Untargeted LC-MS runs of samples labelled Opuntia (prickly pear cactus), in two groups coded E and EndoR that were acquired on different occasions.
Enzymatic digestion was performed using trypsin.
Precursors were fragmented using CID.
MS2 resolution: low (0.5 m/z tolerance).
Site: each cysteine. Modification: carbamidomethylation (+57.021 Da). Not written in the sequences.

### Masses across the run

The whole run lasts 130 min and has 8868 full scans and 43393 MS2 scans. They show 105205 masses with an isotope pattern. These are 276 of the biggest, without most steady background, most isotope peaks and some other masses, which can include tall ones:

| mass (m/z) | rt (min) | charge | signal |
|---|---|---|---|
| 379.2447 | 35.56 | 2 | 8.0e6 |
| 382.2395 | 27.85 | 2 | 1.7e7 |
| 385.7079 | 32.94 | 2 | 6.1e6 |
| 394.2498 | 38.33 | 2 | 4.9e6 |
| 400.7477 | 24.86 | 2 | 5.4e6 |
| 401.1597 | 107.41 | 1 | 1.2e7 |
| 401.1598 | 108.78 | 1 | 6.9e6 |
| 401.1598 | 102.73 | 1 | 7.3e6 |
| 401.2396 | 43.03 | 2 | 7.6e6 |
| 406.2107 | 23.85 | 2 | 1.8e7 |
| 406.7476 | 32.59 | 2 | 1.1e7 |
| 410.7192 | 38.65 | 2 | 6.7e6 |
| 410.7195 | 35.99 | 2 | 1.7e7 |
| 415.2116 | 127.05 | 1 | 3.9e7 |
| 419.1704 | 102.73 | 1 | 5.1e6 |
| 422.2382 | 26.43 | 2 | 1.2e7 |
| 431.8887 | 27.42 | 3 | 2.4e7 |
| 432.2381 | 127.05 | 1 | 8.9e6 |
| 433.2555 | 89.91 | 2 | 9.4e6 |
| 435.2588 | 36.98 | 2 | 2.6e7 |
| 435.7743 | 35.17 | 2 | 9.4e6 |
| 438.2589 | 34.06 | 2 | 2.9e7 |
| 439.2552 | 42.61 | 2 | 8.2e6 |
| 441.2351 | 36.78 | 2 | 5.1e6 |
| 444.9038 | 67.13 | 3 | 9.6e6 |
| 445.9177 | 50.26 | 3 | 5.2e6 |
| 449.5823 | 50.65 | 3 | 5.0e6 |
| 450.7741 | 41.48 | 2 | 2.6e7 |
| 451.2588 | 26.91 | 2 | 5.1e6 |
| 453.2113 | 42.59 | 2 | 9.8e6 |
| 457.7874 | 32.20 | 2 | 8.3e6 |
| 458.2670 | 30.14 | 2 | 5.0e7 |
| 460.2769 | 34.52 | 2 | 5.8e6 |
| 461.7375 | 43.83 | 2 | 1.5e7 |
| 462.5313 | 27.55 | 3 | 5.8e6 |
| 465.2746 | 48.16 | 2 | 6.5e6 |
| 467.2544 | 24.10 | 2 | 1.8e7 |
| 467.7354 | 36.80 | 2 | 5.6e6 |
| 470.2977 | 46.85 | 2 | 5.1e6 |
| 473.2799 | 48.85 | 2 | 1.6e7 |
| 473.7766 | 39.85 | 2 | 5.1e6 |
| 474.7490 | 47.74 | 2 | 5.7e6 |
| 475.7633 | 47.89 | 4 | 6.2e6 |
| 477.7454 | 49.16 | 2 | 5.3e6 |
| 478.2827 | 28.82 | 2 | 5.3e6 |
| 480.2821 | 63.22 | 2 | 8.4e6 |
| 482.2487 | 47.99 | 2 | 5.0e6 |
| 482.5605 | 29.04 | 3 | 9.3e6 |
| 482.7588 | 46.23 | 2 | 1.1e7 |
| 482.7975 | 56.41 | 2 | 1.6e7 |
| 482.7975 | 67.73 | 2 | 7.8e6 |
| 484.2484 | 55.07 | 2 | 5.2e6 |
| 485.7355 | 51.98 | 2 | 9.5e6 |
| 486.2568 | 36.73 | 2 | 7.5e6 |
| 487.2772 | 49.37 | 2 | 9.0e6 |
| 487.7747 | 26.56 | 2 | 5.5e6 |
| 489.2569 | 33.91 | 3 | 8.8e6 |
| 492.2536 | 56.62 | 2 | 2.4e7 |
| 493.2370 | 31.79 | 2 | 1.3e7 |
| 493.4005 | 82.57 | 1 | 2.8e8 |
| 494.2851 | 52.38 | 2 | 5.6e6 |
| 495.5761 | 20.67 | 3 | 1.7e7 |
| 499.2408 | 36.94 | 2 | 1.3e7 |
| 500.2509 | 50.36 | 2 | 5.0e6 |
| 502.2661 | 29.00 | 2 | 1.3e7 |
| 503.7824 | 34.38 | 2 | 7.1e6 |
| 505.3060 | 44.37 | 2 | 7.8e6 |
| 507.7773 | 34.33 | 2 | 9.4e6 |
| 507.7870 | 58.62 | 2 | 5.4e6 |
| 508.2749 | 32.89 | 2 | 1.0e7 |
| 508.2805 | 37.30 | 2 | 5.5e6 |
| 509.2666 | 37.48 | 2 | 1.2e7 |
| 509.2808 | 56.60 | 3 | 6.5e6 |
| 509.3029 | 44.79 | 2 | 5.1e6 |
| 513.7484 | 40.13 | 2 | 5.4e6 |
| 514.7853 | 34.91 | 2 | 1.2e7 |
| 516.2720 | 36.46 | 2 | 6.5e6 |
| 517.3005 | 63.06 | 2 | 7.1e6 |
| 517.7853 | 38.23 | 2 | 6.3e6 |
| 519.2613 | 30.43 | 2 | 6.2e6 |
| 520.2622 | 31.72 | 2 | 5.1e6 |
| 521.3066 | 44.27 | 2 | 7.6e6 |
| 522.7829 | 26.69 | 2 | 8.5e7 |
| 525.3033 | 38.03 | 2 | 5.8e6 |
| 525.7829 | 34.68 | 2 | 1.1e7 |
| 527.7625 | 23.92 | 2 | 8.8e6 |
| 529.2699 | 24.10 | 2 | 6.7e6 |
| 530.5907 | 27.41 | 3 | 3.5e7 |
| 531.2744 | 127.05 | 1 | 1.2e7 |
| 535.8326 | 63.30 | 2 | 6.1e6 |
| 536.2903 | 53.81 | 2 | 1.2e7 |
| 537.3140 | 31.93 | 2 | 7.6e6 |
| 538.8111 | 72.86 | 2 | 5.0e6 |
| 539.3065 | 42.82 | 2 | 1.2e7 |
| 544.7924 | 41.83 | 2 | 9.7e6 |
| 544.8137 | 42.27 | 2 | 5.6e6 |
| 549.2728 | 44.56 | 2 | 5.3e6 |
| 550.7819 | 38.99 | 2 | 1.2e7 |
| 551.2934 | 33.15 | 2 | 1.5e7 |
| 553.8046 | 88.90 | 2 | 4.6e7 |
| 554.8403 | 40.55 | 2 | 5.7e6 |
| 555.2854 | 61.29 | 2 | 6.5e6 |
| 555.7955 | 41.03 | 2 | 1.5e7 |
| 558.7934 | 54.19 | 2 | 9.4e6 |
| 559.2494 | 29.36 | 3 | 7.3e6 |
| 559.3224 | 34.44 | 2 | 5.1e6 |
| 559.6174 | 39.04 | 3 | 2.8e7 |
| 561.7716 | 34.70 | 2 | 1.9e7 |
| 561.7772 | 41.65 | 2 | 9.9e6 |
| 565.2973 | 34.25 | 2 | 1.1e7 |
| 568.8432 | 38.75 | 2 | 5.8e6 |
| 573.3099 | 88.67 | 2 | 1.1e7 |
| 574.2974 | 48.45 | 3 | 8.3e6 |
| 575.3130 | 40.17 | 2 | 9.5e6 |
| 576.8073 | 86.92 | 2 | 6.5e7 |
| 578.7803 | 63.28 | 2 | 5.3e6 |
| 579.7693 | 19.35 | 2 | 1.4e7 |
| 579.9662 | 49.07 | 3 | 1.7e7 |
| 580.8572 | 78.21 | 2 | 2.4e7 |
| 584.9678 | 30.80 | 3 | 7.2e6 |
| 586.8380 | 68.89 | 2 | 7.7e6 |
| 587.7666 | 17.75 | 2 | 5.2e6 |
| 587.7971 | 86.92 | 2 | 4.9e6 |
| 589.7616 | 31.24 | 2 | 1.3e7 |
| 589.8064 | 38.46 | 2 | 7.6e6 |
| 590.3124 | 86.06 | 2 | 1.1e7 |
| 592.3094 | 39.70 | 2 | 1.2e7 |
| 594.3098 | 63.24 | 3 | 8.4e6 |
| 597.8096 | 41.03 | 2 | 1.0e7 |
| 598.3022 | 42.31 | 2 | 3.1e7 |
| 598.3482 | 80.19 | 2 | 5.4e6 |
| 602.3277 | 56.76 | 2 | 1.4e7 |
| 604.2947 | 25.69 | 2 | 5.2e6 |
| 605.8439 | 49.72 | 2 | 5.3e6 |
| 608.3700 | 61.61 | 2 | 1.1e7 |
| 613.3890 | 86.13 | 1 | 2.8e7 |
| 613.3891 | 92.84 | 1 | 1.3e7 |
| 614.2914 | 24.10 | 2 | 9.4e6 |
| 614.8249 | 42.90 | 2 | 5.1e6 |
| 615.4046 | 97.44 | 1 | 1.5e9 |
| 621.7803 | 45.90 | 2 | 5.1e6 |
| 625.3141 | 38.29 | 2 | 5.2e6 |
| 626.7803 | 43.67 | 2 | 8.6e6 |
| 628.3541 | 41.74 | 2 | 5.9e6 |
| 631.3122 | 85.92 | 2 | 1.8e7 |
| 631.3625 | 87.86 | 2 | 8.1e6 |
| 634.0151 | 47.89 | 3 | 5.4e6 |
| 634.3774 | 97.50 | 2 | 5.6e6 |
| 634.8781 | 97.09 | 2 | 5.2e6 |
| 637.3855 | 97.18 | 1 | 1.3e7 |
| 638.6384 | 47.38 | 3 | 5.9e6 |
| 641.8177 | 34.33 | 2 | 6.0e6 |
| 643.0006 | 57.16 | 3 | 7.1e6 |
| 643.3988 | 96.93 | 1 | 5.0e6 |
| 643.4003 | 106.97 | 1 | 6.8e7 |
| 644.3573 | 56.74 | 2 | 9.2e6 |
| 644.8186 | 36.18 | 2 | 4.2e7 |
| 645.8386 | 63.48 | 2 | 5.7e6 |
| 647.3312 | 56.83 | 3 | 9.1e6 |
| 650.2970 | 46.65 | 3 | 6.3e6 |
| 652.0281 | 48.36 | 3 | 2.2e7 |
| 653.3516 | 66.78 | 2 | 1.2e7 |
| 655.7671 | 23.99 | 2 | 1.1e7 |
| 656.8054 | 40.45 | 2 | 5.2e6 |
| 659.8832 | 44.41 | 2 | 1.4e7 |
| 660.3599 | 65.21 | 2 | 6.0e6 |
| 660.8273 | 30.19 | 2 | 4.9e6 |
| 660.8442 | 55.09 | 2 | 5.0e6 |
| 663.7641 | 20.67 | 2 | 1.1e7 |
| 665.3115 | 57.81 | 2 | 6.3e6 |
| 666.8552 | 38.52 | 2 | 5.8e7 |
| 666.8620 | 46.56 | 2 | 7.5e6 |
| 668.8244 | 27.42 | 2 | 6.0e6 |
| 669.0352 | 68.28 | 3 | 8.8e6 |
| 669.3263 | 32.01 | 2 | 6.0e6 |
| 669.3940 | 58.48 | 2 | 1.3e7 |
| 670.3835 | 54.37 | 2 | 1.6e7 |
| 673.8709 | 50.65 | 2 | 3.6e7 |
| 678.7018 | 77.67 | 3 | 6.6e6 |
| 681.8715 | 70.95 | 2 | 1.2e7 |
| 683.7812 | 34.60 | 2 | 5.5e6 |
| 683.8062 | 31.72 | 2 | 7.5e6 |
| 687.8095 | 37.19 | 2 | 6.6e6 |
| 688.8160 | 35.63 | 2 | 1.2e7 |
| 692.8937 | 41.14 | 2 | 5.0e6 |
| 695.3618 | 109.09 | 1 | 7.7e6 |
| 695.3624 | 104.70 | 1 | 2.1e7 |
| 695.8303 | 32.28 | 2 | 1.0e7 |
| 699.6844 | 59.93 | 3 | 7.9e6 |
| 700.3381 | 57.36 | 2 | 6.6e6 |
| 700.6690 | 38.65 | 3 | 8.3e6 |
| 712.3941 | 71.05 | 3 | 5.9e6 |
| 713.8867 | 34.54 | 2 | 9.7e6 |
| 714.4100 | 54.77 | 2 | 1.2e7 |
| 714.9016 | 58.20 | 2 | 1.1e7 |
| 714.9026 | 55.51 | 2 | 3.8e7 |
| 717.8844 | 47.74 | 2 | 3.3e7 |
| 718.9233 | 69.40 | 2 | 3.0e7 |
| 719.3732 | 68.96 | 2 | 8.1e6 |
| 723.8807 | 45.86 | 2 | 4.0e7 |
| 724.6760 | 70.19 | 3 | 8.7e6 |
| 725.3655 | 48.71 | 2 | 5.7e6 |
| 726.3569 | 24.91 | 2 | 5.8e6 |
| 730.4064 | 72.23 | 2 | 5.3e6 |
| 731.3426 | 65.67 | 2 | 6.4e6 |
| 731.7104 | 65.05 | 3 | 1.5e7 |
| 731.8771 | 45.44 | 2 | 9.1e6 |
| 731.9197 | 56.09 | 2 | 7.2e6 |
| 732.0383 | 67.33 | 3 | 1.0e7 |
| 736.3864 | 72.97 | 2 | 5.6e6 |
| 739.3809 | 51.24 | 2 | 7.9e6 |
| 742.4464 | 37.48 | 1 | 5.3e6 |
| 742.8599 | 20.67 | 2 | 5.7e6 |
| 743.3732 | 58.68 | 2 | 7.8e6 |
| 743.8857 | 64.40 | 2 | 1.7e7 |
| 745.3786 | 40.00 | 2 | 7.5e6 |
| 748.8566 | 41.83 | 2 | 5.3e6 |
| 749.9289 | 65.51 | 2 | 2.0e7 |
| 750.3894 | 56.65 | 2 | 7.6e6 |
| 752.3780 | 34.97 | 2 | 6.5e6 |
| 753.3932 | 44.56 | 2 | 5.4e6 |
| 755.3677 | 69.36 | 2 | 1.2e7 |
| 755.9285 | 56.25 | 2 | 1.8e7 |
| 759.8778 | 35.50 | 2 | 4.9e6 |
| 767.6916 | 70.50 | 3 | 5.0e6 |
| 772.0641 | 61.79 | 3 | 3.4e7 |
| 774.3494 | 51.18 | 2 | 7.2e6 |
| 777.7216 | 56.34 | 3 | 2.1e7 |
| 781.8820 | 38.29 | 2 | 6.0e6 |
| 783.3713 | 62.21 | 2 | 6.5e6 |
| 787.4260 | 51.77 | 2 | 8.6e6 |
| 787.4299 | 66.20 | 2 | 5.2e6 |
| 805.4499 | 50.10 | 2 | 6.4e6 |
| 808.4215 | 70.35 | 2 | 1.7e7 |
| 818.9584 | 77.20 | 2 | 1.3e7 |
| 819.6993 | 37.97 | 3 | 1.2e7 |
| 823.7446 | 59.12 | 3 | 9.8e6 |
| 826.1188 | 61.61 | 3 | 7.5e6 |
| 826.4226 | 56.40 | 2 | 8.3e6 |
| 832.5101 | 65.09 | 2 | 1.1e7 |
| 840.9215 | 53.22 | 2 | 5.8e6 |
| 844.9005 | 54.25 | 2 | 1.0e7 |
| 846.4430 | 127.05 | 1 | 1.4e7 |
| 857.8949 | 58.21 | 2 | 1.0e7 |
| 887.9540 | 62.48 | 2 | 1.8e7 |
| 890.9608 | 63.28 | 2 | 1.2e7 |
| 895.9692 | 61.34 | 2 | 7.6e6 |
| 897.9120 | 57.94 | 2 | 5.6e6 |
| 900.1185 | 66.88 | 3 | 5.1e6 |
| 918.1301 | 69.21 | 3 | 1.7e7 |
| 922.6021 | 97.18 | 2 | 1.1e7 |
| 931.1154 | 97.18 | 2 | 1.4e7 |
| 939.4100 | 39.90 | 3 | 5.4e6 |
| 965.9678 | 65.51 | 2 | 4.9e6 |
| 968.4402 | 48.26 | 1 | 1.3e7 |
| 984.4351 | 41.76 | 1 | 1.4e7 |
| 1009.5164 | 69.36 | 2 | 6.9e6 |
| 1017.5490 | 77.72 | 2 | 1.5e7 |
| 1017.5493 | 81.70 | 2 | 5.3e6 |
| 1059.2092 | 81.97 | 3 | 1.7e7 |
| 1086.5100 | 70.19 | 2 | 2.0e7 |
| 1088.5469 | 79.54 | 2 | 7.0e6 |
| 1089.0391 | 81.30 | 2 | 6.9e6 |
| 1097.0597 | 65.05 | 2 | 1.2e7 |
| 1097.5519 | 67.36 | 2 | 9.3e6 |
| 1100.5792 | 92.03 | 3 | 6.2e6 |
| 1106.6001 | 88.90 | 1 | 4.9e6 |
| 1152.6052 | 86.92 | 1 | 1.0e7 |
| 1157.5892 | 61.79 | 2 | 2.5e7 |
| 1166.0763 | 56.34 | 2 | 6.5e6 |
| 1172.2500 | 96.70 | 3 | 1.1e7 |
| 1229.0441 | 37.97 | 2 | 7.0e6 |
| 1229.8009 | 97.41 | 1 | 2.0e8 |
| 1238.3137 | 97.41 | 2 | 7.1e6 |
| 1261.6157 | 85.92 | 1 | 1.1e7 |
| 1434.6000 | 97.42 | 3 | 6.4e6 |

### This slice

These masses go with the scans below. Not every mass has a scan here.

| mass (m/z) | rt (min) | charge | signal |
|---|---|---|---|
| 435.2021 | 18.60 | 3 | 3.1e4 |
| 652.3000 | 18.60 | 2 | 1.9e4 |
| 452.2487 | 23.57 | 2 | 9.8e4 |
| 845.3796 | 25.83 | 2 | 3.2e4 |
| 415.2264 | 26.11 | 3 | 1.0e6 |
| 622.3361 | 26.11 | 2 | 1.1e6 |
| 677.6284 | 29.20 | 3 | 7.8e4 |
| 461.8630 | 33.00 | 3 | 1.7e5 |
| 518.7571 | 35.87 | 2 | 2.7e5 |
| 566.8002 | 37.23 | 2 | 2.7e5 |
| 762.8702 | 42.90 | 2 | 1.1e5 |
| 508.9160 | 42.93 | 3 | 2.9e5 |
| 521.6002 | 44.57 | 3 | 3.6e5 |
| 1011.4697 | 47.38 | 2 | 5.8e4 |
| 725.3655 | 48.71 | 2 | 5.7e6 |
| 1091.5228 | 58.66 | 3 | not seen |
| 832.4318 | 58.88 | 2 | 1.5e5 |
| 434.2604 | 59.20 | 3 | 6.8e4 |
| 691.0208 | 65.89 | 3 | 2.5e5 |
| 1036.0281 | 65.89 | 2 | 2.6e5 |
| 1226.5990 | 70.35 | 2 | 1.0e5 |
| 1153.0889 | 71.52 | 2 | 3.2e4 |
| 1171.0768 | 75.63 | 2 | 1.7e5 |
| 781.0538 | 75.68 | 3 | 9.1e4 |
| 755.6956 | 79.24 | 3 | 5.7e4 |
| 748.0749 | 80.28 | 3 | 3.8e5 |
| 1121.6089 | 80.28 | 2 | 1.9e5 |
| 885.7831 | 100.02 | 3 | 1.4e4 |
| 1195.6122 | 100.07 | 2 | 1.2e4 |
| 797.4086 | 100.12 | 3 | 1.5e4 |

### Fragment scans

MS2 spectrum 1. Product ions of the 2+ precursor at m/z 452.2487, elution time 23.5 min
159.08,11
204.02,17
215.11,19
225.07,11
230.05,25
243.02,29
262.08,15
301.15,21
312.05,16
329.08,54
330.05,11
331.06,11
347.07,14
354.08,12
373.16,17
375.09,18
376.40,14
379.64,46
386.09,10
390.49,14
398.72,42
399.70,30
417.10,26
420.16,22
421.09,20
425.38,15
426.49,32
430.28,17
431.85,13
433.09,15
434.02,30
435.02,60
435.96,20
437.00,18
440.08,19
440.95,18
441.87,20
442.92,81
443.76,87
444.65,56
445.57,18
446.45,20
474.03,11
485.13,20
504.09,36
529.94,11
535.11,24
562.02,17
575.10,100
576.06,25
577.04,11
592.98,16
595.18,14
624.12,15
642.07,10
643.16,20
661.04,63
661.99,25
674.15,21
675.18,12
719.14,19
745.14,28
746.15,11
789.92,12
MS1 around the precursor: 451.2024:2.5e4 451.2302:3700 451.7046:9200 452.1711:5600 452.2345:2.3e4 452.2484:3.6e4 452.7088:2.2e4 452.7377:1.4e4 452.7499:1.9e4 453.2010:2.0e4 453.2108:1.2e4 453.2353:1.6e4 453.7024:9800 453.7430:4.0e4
Rank 1: SAAVAEISR, 0.99
Marked peaks:
159.08 → b2
230.05 → b3
262.08 → y2
329.08 → b4
373.16 → y7(2+)
375.09 → y3
442.92 → prec-H2O(2+)
504.09 → y4
575.10 → y5
576.06 → y5 13C
624.12 → b7-H2O
642.07 → b7
674.15 → y6
675.18 → y6 13C
745.14 → y7
746.15 → y7 13C

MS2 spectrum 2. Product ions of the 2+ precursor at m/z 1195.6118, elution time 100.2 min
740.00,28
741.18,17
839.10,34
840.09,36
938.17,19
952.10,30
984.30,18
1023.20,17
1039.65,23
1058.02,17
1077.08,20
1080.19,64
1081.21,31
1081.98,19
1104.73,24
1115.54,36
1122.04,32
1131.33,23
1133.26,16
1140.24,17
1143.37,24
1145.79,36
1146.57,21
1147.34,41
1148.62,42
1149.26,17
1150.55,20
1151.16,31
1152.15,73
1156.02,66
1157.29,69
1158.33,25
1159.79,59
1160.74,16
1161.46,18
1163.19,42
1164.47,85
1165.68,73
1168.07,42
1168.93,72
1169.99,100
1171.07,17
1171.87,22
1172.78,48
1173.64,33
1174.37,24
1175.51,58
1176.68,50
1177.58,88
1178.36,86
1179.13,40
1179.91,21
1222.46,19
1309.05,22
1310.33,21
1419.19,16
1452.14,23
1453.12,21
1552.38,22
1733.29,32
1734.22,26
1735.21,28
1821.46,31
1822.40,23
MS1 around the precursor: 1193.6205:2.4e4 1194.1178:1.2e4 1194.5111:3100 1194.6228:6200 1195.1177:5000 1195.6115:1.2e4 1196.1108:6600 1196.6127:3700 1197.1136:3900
Rank 1: DLLDISPALTEAAGAIVDDSFTR, 0.99
Marked peaks:
740.00 → y6
741.18 → y6 13C
839.10 → y7
938.17 → b9
952.10 → y8
1023.20 → y9
1080.19 → y10
1081.21 → y10 13C
1133.26 → y11-H2O
1151.16 → y11
1222.46 → y12
1310.33 → b13

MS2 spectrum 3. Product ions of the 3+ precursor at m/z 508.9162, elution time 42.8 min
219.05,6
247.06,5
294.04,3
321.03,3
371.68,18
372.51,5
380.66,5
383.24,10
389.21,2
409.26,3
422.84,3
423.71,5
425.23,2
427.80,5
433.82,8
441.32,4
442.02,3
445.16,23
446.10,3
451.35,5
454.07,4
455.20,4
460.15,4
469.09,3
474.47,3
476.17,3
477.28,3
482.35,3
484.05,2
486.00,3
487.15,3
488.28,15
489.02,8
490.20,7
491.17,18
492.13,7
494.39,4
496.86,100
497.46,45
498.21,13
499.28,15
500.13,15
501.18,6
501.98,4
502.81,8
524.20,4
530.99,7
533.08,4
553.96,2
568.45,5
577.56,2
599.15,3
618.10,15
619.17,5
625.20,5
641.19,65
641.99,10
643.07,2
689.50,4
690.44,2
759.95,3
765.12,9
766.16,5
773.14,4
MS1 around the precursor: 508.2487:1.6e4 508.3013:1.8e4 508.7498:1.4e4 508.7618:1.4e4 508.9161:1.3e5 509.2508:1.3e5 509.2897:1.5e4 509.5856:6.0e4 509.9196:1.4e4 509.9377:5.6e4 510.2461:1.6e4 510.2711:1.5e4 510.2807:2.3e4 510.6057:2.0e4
Rank 1: HGEFSTTFSAAIEK, 0.99
Marked peaks:
371.68 → b7-H2O(2+)
383.24 → y7(2+)
433.82 → y8(2+)
445.16 → b8-H2O(2+)
460.15 → y4
497.46 → b9(2+)
618.10 → y6
619.17 → y6 13C
641.19 → b6-H2O
641.99 → b6-H2O 13C
765.12 → y7
766.16 → y7 13C

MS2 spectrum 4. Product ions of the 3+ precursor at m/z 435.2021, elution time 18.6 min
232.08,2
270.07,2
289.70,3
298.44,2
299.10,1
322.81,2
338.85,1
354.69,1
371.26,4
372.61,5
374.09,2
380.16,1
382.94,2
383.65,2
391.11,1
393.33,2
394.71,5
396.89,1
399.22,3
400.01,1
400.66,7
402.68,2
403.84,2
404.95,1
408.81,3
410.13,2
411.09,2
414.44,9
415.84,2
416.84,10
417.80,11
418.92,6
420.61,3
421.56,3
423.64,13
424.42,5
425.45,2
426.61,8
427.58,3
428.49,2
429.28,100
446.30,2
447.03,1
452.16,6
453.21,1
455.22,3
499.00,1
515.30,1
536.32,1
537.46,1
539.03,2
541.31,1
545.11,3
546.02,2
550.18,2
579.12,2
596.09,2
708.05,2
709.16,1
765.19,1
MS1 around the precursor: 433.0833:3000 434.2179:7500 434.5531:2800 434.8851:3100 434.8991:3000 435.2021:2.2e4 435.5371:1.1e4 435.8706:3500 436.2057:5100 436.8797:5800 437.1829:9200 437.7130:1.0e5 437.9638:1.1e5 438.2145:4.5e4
Rank 1: KAESEYGSGYGR, 0.99
Marked peaks:
270.07 → y5(2+)
298.44 → y6(2+)
417.80 → b8-H2O(2+)
426.61 → b8(2+)
429.28 → prec-H2O(3+)
452.16 → y4
453.21 → y4 13C
455.22 → b9(2+)
545.11 → b5
546.02 → b5 13C

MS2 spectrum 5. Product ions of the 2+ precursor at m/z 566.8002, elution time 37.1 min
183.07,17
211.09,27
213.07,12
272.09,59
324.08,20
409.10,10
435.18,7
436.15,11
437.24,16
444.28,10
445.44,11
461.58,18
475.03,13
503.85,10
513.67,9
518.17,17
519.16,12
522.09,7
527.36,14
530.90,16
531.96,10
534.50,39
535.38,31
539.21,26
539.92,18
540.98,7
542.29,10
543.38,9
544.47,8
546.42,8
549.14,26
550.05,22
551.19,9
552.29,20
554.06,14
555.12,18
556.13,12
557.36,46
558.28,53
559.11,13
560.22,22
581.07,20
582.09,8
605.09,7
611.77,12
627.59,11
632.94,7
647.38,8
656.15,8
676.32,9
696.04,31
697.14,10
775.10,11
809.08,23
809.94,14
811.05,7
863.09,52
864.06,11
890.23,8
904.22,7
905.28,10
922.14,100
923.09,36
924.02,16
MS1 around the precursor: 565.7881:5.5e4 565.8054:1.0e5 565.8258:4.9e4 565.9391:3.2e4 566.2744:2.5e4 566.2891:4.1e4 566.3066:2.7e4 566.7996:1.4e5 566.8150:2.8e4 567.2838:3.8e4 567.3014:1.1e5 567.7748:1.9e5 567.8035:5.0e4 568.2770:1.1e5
Rank 1: PILLDTGEM[Oxidation]K, 0.99
Marked peaks:
183.07 → a2
211.09 → b2
324.08 → b3
409.10 → a4
437.24 → b4
461.58 → y8(2+)
518.17 → y9(2+)
552.29 → b5
557.36 → prec-H2O(2+)
581.07 → y5
582.09 → y5 13C
696.04 → y6
697.14 → y6 13C
809.08 → y7
809.94 → y7 13C
904.22 → y8-H2O
905.28 → y8-NH3
922.14 → y8
923.09 → y8 13C

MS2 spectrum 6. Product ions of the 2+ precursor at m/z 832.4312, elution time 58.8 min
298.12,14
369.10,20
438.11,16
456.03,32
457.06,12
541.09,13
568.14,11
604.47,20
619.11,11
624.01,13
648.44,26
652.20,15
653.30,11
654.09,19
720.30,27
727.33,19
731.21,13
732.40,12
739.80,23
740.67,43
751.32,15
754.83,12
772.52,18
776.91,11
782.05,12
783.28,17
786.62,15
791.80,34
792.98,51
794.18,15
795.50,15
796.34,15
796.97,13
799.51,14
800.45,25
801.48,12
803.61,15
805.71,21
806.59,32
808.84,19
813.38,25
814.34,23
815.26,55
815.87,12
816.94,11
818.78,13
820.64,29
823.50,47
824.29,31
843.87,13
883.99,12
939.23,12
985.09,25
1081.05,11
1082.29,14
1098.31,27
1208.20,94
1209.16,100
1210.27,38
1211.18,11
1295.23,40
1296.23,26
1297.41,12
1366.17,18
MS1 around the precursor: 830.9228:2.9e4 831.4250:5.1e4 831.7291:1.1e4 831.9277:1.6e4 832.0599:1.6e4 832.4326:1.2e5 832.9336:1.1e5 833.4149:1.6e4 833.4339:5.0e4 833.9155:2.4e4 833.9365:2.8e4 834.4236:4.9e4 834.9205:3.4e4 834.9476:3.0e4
Rank 1: AILASPGDGDLLSSYGK, 0.99
Marked peaks:
298.12 → b3
369.10 → b4
438.11 → b5-H2O
456.03 → b5
457.06 → b5 13C
541.09 → y5
604.47 → y12(2+)
654.09 → y6
740.67 → y15(2+)
782.05 → b9
823.50 → prec-H2O(2+)
939.23 → y9
1208.20 → y12
1295.23 → y13
1296.23 → y13 13C
1366.17 → y14

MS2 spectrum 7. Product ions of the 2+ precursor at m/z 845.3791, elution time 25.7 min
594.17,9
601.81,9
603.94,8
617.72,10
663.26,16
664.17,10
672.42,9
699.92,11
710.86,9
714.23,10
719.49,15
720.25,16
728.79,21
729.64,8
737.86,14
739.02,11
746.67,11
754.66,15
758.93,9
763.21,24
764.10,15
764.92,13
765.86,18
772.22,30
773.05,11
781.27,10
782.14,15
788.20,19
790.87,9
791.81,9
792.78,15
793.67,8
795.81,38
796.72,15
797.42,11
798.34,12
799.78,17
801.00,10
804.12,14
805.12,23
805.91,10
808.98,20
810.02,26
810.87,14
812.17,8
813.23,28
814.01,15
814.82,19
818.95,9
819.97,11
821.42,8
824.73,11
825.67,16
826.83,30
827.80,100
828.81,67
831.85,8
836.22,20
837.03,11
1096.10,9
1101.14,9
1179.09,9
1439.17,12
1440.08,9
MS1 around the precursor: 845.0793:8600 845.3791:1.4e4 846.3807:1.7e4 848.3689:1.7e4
Rank 1: QHGASLGSSQQDM[Oxidation]ISQ, 0.45
Marked peaks:
594.17 → b6
720.25 → b8-H2O or y6-NH3
772.22 → b15(2+) or y15-H2O(2+)

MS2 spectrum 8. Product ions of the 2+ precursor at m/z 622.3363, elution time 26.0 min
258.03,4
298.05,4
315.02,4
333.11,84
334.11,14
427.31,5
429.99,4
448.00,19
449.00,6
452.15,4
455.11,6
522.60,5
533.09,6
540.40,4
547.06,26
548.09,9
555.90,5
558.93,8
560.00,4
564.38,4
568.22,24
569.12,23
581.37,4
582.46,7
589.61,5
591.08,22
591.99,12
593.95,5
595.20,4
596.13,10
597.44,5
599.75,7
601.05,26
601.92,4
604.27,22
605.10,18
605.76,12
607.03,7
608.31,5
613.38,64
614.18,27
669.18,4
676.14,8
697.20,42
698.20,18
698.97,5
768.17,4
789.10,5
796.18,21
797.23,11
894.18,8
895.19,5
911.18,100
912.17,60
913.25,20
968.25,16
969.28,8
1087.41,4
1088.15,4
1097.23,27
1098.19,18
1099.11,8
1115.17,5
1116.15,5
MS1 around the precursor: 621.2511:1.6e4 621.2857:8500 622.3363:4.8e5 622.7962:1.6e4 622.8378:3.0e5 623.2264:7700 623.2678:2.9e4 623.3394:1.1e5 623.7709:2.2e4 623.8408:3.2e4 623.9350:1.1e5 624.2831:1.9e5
Rank 1: RGQILEVDGEK, 0.99
Marked peaks:
258.03 → y2-H2O
315.02 → y3-H2O
333.11 → y3
429.99 → y4-H2O
448.00 → y4
449.00 → y4 13C
455.11 → b4
547.06 → y5
548.09 → y5 13C
568.22 → b5
613.38 → prec-H2O(2+)
669.18 → a6
676.14 → y6
697.20 → b6
698.20 → b6 13C
789.10 → y7
796.18 → b7
797.23 → b7 13C
894.18 → b8-NH3
895.19 → b8-NH3 13C
911.18 → b8
912.17 → b8 13C
968.25 → b9
969.28 → b9 13C
1087.41 → y10
1097.23 → b10
1098.19 → b10 13C

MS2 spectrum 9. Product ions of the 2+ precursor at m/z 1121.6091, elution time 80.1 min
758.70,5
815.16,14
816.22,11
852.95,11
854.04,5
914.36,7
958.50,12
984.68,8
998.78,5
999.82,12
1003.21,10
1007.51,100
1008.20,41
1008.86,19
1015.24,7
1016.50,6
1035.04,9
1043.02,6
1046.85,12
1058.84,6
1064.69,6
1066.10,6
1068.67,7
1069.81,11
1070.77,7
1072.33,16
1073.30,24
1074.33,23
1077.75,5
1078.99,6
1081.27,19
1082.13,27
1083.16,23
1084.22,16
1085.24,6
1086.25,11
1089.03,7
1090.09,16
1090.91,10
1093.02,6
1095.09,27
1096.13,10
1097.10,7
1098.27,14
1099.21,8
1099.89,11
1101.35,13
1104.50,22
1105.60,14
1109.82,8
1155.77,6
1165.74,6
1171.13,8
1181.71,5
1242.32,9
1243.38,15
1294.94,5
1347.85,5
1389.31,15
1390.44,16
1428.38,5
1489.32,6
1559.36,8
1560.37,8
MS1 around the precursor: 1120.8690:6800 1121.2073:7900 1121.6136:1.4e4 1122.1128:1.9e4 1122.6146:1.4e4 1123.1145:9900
Rank 1: VEPGSNVAVFGLGTVGLAVAEGAK, 0.90
Marked peaks:
815.16 → y9
914.36 → y10
1007.51 → y22(2+)
1015.24 → y11
1072.33 → y12
1242.32 → y14
1389.31 → y15
1390.44 → y15 13C

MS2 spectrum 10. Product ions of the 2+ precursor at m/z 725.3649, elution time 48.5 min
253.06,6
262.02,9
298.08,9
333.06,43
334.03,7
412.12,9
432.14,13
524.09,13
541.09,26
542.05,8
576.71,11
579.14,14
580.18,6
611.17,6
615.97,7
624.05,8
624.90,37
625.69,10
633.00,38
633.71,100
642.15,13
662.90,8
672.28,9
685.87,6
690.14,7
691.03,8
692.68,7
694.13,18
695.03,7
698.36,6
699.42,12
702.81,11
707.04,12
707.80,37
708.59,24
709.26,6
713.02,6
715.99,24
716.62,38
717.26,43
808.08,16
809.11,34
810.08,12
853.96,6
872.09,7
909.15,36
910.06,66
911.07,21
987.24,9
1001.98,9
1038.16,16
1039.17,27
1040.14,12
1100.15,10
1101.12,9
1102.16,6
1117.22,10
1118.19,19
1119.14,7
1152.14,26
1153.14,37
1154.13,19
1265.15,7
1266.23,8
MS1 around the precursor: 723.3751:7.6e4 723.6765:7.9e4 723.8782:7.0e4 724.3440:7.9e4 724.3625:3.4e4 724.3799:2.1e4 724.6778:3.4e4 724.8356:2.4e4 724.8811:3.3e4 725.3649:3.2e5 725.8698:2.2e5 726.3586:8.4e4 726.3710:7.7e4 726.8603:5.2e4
Rank 1: ALLNETNDFVADK, 0.99
Marked peaks:
262.02 → y2
298.08 → b3
333.06 → y3
412.12 → b4
432.14 → y4
524.09 → b5-NH3
541.09 → b5
542.05 → b5 13C
576.71 → y10(2+)
579.14 → y5
580.18 → y5 13C
624.05 → b6-H2O
633.71 → y11(2+)
642.15 → b6
694.13 → y6
695.03 → y6 13C
715.99 → prec-H2O(2+)
717.26 → prec-NH3(2+)
808.08 → y7
909.15 → y8
1038.16 → y9
1117.22 → b10
1152.14 → y10

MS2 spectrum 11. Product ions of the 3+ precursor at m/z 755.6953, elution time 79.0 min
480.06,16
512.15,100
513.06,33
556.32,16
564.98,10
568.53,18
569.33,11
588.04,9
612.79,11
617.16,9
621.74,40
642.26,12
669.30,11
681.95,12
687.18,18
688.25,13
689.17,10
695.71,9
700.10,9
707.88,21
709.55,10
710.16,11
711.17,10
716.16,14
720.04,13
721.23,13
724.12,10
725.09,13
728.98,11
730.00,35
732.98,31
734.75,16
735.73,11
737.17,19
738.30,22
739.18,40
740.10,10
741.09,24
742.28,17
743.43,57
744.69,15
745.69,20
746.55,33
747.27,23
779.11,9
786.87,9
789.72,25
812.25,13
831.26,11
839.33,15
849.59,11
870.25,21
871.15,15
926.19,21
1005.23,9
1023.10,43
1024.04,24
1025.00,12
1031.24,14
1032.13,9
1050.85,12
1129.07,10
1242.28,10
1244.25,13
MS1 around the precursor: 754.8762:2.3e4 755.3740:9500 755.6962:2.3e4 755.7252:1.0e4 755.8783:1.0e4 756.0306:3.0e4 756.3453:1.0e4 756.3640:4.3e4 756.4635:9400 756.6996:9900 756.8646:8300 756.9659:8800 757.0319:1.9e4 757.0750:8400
Rank 1: SDAQGEVIESLLPM[Oxidation]VDNFER, 0.99
Marked peaks:
512.15 → y8(2+)
564.98 → y4 or b11(2+)
588.04 → b6
621.74 → b12(2+)
687.18 → b7
732.98 → y12(2+)
743.43 → b14(2+)
779.11 → y6
789.72 → y13(2+)
839.33 → y14(2+)
926.19 → y7
1023.10 → y8
1024.04 → y8 13C

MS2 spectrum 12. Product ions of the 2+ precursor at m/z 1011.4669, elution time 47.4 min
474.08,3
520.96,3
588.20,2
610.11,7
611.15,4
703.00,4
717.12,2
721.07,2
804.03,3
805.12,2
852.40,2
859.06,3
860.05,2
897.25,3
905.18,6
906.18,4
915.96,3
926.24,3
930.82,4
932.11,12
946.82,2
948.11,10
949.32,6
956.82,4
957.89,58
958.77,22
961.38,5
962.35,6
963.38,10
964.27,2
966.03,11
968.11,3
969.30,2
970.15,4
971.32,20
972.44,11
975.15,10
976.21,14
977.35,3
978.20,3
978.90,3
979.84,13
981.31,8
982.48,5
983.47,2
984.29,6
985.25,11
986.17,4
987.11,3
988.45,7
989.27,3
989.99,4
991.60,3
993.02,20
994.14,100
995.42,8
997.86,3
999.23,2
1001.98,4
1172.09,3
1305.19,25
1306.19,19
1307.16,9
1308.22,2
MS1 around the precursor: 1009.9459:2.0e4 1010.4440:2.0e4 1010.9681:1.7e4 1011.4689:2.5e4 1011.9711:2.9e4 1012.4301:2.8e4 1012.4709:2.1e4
Rank 1: MHSANHNRIEDENGLER, 0.15; AQDCLLP[Oxidation]M[Oxidation]GVTSENVAER, 0.10
Another sequence also explains some of the peaks.
Marked peaks, taking the likeliest candidate:
588.20 → y5
961.38 → y8

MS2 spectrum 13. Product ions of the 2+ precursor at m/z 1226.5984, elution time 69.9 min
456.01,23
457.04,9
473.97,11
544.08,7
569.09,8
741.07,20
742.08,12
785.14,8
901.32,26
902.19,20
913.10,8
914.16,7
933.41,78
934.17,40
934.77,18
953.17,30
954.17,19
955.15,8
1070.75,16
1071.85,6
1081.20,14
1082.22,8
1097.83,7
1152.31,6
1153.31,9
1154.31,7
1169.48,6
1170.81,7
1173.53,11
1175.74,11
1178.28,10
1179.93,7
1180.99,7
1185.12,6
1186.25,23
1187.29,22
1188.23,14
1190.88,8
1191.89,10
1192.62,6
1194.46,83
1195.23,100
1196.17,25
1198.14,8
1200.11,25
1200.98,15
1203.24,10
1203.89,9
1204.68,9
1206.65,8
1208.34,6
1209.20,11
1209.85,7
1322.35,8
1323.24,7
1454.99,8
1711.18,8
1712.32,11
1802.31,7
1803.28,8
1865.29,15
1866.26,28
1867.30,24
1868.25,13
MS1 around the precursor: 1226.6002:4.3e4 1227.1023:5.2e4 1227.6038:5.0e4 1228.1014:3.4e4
Rank 1: [Gln->pyro-Glu]-QFNTIPGLM[Oxidation]EGLAKPDYATCVK, 0.99
Marked peaks:
456.01 → b4-H2O
457.04 → b4-H2O 13C
473.97 → b4
569.09 → b5-H2O
741.07 → b7 or y6
933.41 → y17(2+)
953.17 → y8
954.17 → y8 13C
1081.20 → y9
1082.22 → y9 13C
1097.83 → y20(2+)
1152.31 → y10
1153.31 → b21(2+)
1170.81 → y21(2+)
1322.35 → y12
1323.24 → y12 13C

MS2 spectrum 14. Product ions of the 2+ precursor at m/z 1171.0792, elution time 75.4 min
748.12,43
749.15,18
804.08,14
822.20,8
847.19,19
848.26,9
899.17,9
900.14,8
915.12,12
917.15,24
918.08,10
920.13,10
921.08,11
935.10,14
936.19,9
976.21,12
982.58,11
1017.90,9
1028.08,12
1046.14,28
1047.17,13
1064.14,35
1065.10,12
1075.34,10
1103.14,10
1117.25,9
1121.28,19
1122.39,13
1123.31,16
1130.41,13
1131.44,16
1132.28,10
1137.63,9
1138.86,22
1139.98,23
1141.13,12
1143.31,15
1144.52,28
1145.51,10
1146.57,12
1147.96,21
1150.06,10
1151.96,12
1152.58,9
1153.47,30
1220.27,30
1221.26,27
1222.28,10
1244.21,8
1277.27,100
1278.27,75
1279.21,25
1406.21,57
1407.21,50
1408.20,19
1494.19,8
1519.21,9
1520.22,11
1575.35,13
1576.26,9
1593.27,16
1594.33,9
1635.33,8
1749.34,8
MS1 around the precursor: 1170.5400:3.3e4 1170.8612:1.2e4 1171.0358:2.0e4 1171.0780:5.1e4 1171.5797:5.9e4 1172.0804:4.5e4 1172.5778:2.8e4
Rank 1: LTYTLDDIEGPFEVSQDGTIK, 0.99
Marked peaks:
748.12 → y7
749.15 → y7 13C
804.08 → b7-H2O
822.20 → b7
847.19 → y8
848.26 → y8 13C
917.15 → b8-H2O
918.08 → b8-H2O 13C
935.10 → b8
936.19 → b8 13C
976.21 → y9
1046.14 → b9-H2O
1047.17 → b9-H2O 13C
1064.14 → b9
1065.10 → b9 13C
1103.14 → b10-H2O
1121.28 → b10
1122.39 → b10 13C
1123.31 → y10
1220.27 → y11
1221.26 → y11 13C
1277.27 → y12
1278.27 → y12 13C
1406.21 → y13
1407.21 → y13 13C
1575.35 → b14-H2O
1576.26 → b14-H2O 13C
1749.34 → y16

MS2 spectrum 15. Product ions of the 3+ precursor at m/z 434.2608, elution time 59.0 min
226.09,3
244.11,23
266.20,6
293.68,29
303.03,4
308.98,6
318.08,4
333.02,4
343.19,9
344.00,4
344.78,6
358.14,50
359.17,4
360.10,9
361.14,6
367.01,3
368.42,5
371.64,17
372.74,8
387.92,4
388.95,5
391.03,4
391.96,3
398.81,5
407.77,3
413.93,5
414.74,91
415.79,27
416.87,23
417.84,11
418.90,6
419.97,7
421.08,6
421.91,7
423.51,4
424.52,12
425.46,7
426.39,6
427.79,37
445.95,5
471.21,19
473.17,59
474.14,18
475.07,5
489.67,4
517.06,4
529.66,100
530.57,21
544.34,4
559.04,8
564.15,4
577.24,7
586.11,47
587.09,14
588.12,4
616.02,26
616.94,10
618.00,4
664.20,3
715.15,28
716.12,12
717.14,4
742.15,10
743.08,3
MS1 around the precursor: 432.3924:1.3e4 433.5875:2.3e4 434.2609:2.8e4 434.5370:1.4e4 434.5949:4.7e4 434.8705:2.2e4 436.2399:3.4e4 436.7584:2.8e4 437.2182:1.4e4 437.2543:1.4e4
Rank 1: VMQSLGVLLNVK, 0.60; VM[Oxidation]QALGVLLNVK, 0.25
Another sequence also explains some of the peaks.
Marked peaks, taking the likeliest candidate:
293.68 → y5(2+)
343.19 → y6(2+)
358.14 → b7(2+)
360.10 → y3
371.64 → y7(2+)
414.74 → b8(2+)
445.95 → b4
471.21 → b9(2+)
473.17 → y4
474.14 → y4 13C
559.04 → b5
586.11 → y5
587.09 → y5 13C
616.02 → b6
616.94 → b6 13C
715.15 → b7
716.12 → b7 13C
742.15 → y7
743.08 → y7 13C

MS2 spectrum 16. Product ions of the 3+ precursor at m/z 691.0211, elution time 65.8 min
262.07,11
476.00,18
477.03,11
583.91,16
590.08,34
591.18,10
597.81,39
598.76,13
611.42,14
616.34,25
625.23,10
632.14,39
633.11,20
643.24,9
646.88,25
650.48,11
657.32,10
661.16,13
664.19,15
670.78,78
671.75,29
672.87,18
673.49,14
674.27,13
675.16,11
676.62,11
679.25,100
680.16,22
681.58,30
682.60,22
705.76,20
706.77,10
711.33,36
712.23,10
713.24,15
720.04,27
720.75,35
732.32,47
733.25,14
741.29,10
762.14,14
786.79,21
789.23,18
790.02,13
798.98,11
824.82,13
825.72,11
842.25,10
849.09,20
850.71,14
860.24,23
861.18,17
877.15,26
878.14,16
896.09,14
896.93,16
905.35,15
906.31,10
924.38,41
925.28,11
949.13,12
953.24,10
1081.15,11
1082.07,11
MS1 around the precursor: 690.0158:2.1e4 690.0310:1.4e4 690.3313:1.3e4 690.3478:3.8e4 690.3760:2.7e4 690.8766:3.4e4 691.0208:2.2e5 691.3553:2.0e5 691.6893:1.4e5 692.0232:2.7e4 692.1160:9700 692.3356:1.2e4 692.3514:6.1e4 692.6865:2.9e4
Rank 1: YGLAAGVFTSNIDTANTLSR, 0.90
Marked peaks:
262.07 → y2
476.00 → b5 or y4
590.08 → y5
591.18 → y5 13C
597.81 → b12(2+)
632.14 → b7
633.11 → b7 13C
646.88 → y12(2+)
661.16 → y6
705.76 → b14(2+)
711.33 → y13-H2O(2+)
720.75 → y13(2+)
732.32 → b15-H2O(2+)
741.29 → b15(2+)
762.14 → y7
789.23 → b16-H2O(2+) or y15-H2O(2+)
860.24 → y8-NH3 or y17-H2O(2+)
877.15 → y8
878.14 → y8 13C
905.35 → b18(2+)

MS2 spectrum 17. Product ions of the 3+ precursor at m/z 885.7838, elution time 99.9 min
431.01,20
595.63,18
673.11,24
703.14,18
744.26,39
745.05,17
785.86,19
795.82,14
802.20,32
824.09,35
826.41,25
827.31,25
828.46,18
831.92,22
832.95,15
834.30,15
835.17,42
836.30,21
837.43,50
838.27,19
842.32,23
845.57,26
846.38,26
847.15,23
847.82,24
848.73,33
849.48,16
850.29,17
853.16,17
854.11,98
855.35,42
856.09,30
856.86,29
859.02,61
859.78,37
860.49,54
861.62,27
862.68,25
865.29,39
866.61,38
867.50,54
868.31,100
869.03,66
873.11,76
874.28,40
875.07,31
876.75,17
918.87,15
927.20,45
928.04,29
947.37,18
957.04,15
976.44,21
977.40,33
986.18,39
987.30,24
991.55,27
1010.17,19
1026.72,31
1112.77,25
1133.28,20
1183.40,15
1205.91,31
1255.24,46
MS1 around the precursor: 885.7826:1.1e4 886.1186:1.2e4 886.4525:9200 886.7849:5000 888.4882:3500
Rank 1: AYGVNVVVAINM[Oxidation]FATDTEAELNAVK, 0.90
Marked peaks:
431.01 → y4
595.63 → y11(2+)
673.11 → y6
703.14 → b7
744.26 → y7
802.20 → b8
835.17 → y15(2+)
856.09 → b9-NH3 or y8-NH3
873.11 → y8 or b9
927.20 → y17(2+)
947.37 → b18-H2O(2+)
986.18 → b10
987.30 → b10 13C
991.55 → b19(2+)
1026.72 → y19(2+)
1112.77 → b21(2+)
1133.28 → y21(2+)
1205.91 → b23(2+)
1255.24 → b24(2+)

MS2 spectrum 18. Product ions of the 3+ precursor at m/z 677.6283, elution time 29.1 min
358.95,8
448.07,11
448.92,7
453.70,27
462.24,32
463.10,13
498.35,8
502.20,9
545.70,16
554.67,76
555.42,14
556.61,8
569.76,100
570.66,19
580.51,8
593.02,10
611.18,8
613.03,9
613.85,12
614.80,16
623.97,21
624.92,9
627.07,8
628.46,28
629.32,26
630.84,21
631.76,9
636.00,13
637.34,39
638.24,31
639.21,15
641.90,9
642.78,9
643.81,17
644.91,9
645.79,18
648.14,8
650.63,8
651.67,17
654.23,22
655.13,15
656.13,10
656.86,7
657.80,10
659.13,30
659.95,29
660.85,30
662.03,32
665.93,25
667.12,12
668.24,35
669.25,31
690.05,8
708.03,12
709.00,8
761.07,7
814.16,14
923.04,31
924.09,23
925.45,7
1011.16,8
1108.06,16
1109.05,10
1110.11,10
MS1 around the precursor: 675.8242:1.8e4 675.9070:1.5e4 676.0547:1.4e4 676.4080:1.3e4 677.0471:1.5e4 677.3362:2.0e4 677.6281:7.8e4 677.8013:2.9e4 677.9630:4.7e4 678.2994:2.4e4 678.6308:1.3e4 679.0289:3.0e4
Rank 1: TRFPSGNYPSSEDSESDR, 0.90
Marked peaks:
462.24 → b8(2+)
502.20 → b4
554.67 → y10(2+) or b10(2+)
662.03 → b12(2+)
814.16 → y15(2+)
1011.16 → y9

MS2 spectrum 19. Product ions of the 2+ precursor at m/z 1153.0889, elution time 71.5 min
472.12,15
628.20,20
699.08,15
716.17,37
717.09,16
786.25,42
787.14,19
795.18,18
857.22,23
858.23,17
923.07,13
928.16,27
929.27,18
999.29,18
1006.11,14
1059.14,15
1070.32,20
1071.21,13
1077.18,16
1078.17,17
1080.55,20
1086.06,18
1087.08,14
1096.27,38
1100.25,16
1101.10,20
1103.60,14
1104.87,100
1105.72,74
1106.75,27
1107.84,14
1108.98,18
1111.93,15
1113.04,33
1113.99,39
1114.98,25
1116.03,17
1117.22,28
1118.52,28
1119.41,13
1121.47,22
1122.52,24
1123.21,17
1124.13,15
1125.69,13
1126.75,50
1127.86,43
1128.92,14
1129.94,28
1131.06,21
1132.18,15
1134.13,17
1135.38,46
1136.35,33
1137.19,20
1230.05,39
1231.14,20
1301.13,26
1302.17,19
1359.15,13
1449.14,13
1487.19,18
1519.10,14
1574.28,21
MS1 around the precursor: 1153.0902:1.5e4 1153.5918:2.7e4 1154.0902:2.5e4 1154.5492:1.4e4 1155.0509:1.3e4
Rank 1: SFIEVNEEGTEAAAASAGVIALR, 0.98
Marked peaks:
472.12 → y4
628.20 → y6
699.08 → y7
786.25 → y8
787.14 → y8 13C
857.22 → y9
928.16 → y10
929.27 → y10 13C
999.29 → y11
1070.32 → y12
1071.21 → y12 13C
1078.17 → a10

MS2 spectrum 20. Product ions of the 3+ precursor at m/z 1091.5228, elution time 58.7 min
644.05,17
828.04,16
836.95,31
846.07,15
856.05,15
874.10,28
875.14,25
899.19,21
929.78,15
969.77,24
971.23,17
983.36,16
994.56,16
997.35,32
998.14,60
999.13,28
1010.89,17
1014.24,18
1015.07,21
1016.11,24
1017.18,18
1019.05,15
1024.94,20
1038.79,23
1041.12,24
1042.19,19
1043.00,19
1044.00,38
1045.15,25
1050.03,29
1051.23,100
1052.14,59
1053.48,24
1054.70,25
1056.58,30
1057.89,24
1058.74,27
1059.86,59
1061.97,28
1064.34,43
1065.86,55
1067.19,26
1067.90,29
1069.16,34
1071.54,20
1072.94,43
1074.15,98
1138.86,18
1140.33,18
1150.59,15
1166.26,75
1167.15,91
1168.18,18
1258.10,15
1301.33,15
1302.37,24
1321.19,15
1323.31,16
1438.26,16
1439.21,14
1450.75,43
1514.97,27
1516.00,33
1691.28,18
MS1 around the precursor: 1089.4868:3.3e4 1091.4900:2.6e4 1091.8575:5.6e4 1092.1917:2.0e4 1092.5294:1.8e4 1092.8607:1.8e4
Rank 1: APDLSSVISKPETSAVTQDDEEVDETGVEPK, 0.90
Marked peaks:
846.07 → y15(2+)
997.35 → y28(3+)
1016.11 → y19-H2O(2+)
1024.94 → y19(2+)
1150.59 → b22(2+)
1302.37 → y24(2+)
1450.75 → b28(2+)

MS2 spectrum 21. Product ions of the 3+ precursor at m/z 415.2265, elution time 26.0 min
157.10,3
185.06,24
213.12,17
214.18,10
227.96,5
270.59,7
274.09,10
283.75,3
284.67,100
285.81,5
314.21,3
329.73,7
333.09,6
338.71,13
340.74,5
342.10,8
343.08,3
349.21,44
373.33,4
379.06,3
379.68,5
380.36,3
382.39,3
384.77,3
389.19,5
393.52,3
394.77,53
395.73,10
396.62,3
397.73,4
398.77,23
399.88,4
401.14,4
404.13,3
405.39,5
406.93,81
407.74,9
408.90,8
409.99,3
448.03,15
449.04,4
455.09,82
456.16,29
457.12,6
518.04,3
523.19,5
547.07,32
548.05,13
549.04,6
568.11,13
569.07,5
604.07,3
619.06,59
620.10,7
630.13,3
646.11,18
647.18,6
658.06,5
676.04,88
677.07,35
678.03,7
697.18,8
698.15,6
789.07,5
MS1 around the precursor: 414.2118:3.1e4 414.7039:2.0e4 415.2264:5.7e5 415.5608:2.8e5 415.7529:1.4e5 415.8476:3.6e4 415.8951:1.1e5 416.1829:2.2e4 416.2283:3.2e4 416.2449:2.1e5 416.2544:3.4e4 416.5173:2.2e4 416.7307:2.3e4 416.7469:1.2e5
The same neutral mass as scan 8, at another charge and at about the same time. Recurring here: scan 8's b4, b5, b6, y3, y4, y5 and y6.
Rank 1: RGQILEVDGEK, 0.99
Marked peaks:
274.09 → y5(2+)
284.67 → b5(2+)
333.09 → y3
338.71 → y6(2+)
342.10 → b3
349.21 → b6(2+)
394.77 → y7(2+)
398.77 → b7(2+)
448.03 → y4
449.04 → y4 13C
455.09 → b4
547.07 → y5
548.05 → y5 13C
568.11 → b5
569.07 → b5 13C
676.04 → y6
677.07 → y6 13C
697.18 → b6

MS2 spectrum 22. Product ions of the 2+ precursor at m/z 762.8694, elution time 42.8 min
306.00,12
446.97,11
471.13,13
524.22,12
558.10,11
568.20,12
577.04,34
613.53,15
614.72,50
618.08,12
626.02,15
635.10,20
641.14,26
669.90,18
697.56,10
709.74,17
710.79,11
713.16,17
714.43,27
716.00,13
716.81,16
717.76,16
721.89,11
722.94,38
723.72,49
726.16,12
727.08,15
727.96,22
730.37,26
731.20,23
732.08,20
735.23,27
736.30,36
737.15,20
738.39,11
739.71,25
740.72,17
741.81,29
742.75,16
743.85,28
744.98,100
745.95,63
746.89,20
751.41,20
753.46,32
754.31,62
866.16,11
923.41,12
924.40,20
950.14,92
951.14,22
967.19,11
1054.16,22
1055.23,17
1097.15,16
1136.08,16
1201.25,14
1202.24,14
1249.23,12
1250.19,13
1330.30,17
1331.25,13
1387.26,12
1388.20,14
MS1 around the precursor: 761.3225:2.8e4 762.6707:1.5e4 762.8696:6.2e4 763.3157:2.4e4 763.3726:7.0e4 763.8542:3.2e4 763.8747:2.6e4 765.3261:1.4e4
Rank 1: HGEFSTTFSAAIEK, 0.99
Marked peaks:
306.00 → b3-H2O
471.13 → b4
558.10 → b5
641.14 → b6-H2O
753.46 → prec-H2O(2+)

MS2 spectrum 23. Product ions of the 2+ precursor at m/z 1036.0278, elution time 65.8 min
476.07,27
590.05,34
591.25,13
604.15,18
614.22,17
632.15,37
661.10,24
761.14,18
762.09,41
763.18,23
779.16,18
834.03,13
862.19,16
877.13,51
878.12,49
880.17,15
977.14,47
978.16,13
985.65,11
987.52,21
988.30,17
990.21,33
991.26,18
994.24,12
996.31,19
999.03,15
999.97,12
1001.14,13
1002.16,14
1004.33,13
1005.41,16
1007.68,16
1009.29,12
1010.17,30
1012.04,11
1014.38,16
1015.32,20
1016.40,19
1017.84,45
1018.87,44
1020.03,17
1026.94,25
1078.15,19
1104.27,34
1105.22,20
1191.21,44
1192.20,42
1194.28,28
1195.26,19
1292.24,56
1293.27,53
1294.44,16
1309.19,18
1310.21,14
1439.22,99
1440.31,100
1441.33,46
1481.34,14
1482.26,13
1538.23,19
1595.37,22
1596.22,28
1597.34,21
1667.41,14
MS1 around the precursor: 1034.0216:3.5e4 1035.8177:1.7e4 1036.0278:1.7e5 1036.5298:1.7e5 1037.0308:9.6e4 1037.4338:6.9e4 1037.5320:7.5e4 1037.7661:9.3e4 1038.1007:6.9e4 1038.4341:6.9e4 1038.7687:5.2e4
Same neutral mass as scan 16, at another charge and at about the same time. The peaks in common include scan 16's b7, y5, y6, y7 and y8.
Rank 1: YGLAAGVFTSNIDTANTLSR, 0.99
Marked peaks:
476.07 → y4 or b5
590.05 → y5
604.15 → a7
614.22 → b7-H2O
632.15 → b7
661.10 → y6
761.14 → b8-H2O
762.09 → y7
763.18 → y7 13C
779.16 → b8
862.19 → b9-H2O
877.13 → y8
880.17 → b9
990.21 → y9
991.26 → y9 13C
1026.94 → prec-H2O(2+)
1104.27 → y10
1105.22 → y10 13C
1191.21 → y11
1194.28 → b12
1195.26 → b12 13C
1292.24 → y12
1293.27 → y12 13C
1309.19 → b13
1310.21 → b13 13C
1439.22 → y13
1440.31 → y13 13C
1481.34 → b15
1482.26 → b15 13C
1595.37 → y15 or b16

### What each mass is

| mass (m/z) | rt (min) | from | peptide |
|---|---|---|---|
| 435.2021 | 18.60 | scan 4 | KAESEYGSGYGR |
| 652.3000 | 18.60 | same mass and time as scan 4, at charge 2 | KAESEYGSGYGR |
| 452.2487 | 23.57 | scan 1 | SAAVAEISR |
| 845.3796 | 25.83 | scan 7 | QHGASLGSSQQDM[Oxidation]ISQ (only a guess) |
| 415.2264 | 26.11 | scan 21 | RGQILEVDGEK |
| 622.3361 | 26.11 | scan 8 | RGQILEVDGEK |
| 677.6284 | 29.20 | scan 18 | TRFPSGNYPSSEDSESDR |
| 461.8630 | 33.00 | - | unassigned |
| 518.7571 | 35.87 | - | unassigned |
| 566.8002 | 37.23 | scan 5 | PILLDTGEM[Oxidation]K |
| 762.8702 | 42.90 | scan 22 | HGEFSTTFSAAIEK |
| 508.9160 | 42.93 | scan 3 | HGEFSTTFSAAIEK |
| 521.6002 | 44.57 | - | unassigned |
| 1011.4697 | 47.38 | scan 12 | MHSANHNRIEDENGLER (only a guess) |
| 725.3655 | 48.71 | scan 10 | ALLNETNDFVADK |
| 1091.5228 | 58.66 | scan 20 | APDLSSVISKPETSAVTQDDEEVDETGVEPK |
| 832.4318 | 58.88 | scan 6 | AILASPGDGDLLSSYGK |
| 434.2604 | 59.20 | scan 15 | VMQSLGVLLNVK (uncertain) |
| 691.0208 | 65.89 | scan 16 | YGLAAGVFTSNIDTANTLSR |
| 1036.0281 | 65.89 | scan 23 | YGLAAGVFTSNIDTANTLSR |
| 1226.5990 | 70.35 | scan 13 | [Gln->pyro-Glu]-QFNTIPGLM[Oxidation]EGLAKPDYATCVK |
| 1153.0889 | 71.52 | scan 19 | SFIEVNEEGTEAAAASAGVIALR |
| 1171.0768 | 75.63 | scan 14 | LTYTLDDIEGPFEVSQDGTIK |
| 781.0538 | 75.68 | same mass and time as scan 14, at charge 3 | LTYTLDDIEGPFEVSQDGTIK |
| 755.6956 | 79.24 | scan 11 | SDAQGEVIESLLPM[Oxidation]VDNFER |
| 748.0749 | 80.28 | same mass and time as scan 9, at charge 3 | VEPGSNVAVFGLGTVGLAVAEGAK |
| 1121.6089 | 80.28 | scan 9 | VEPGSNVAVFGLGTVGLAVAEGAK |
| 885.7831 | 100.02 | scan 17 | AYGVNVVVAINM[Oxidation]FATDTEAELNAVK |
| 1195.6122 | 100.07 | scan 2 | DLLDISPALTEAAGAIVDDSFTR |
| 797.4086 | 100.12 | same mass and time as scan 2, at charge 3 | DLLDISPALTEAAGAIVDDSFTR |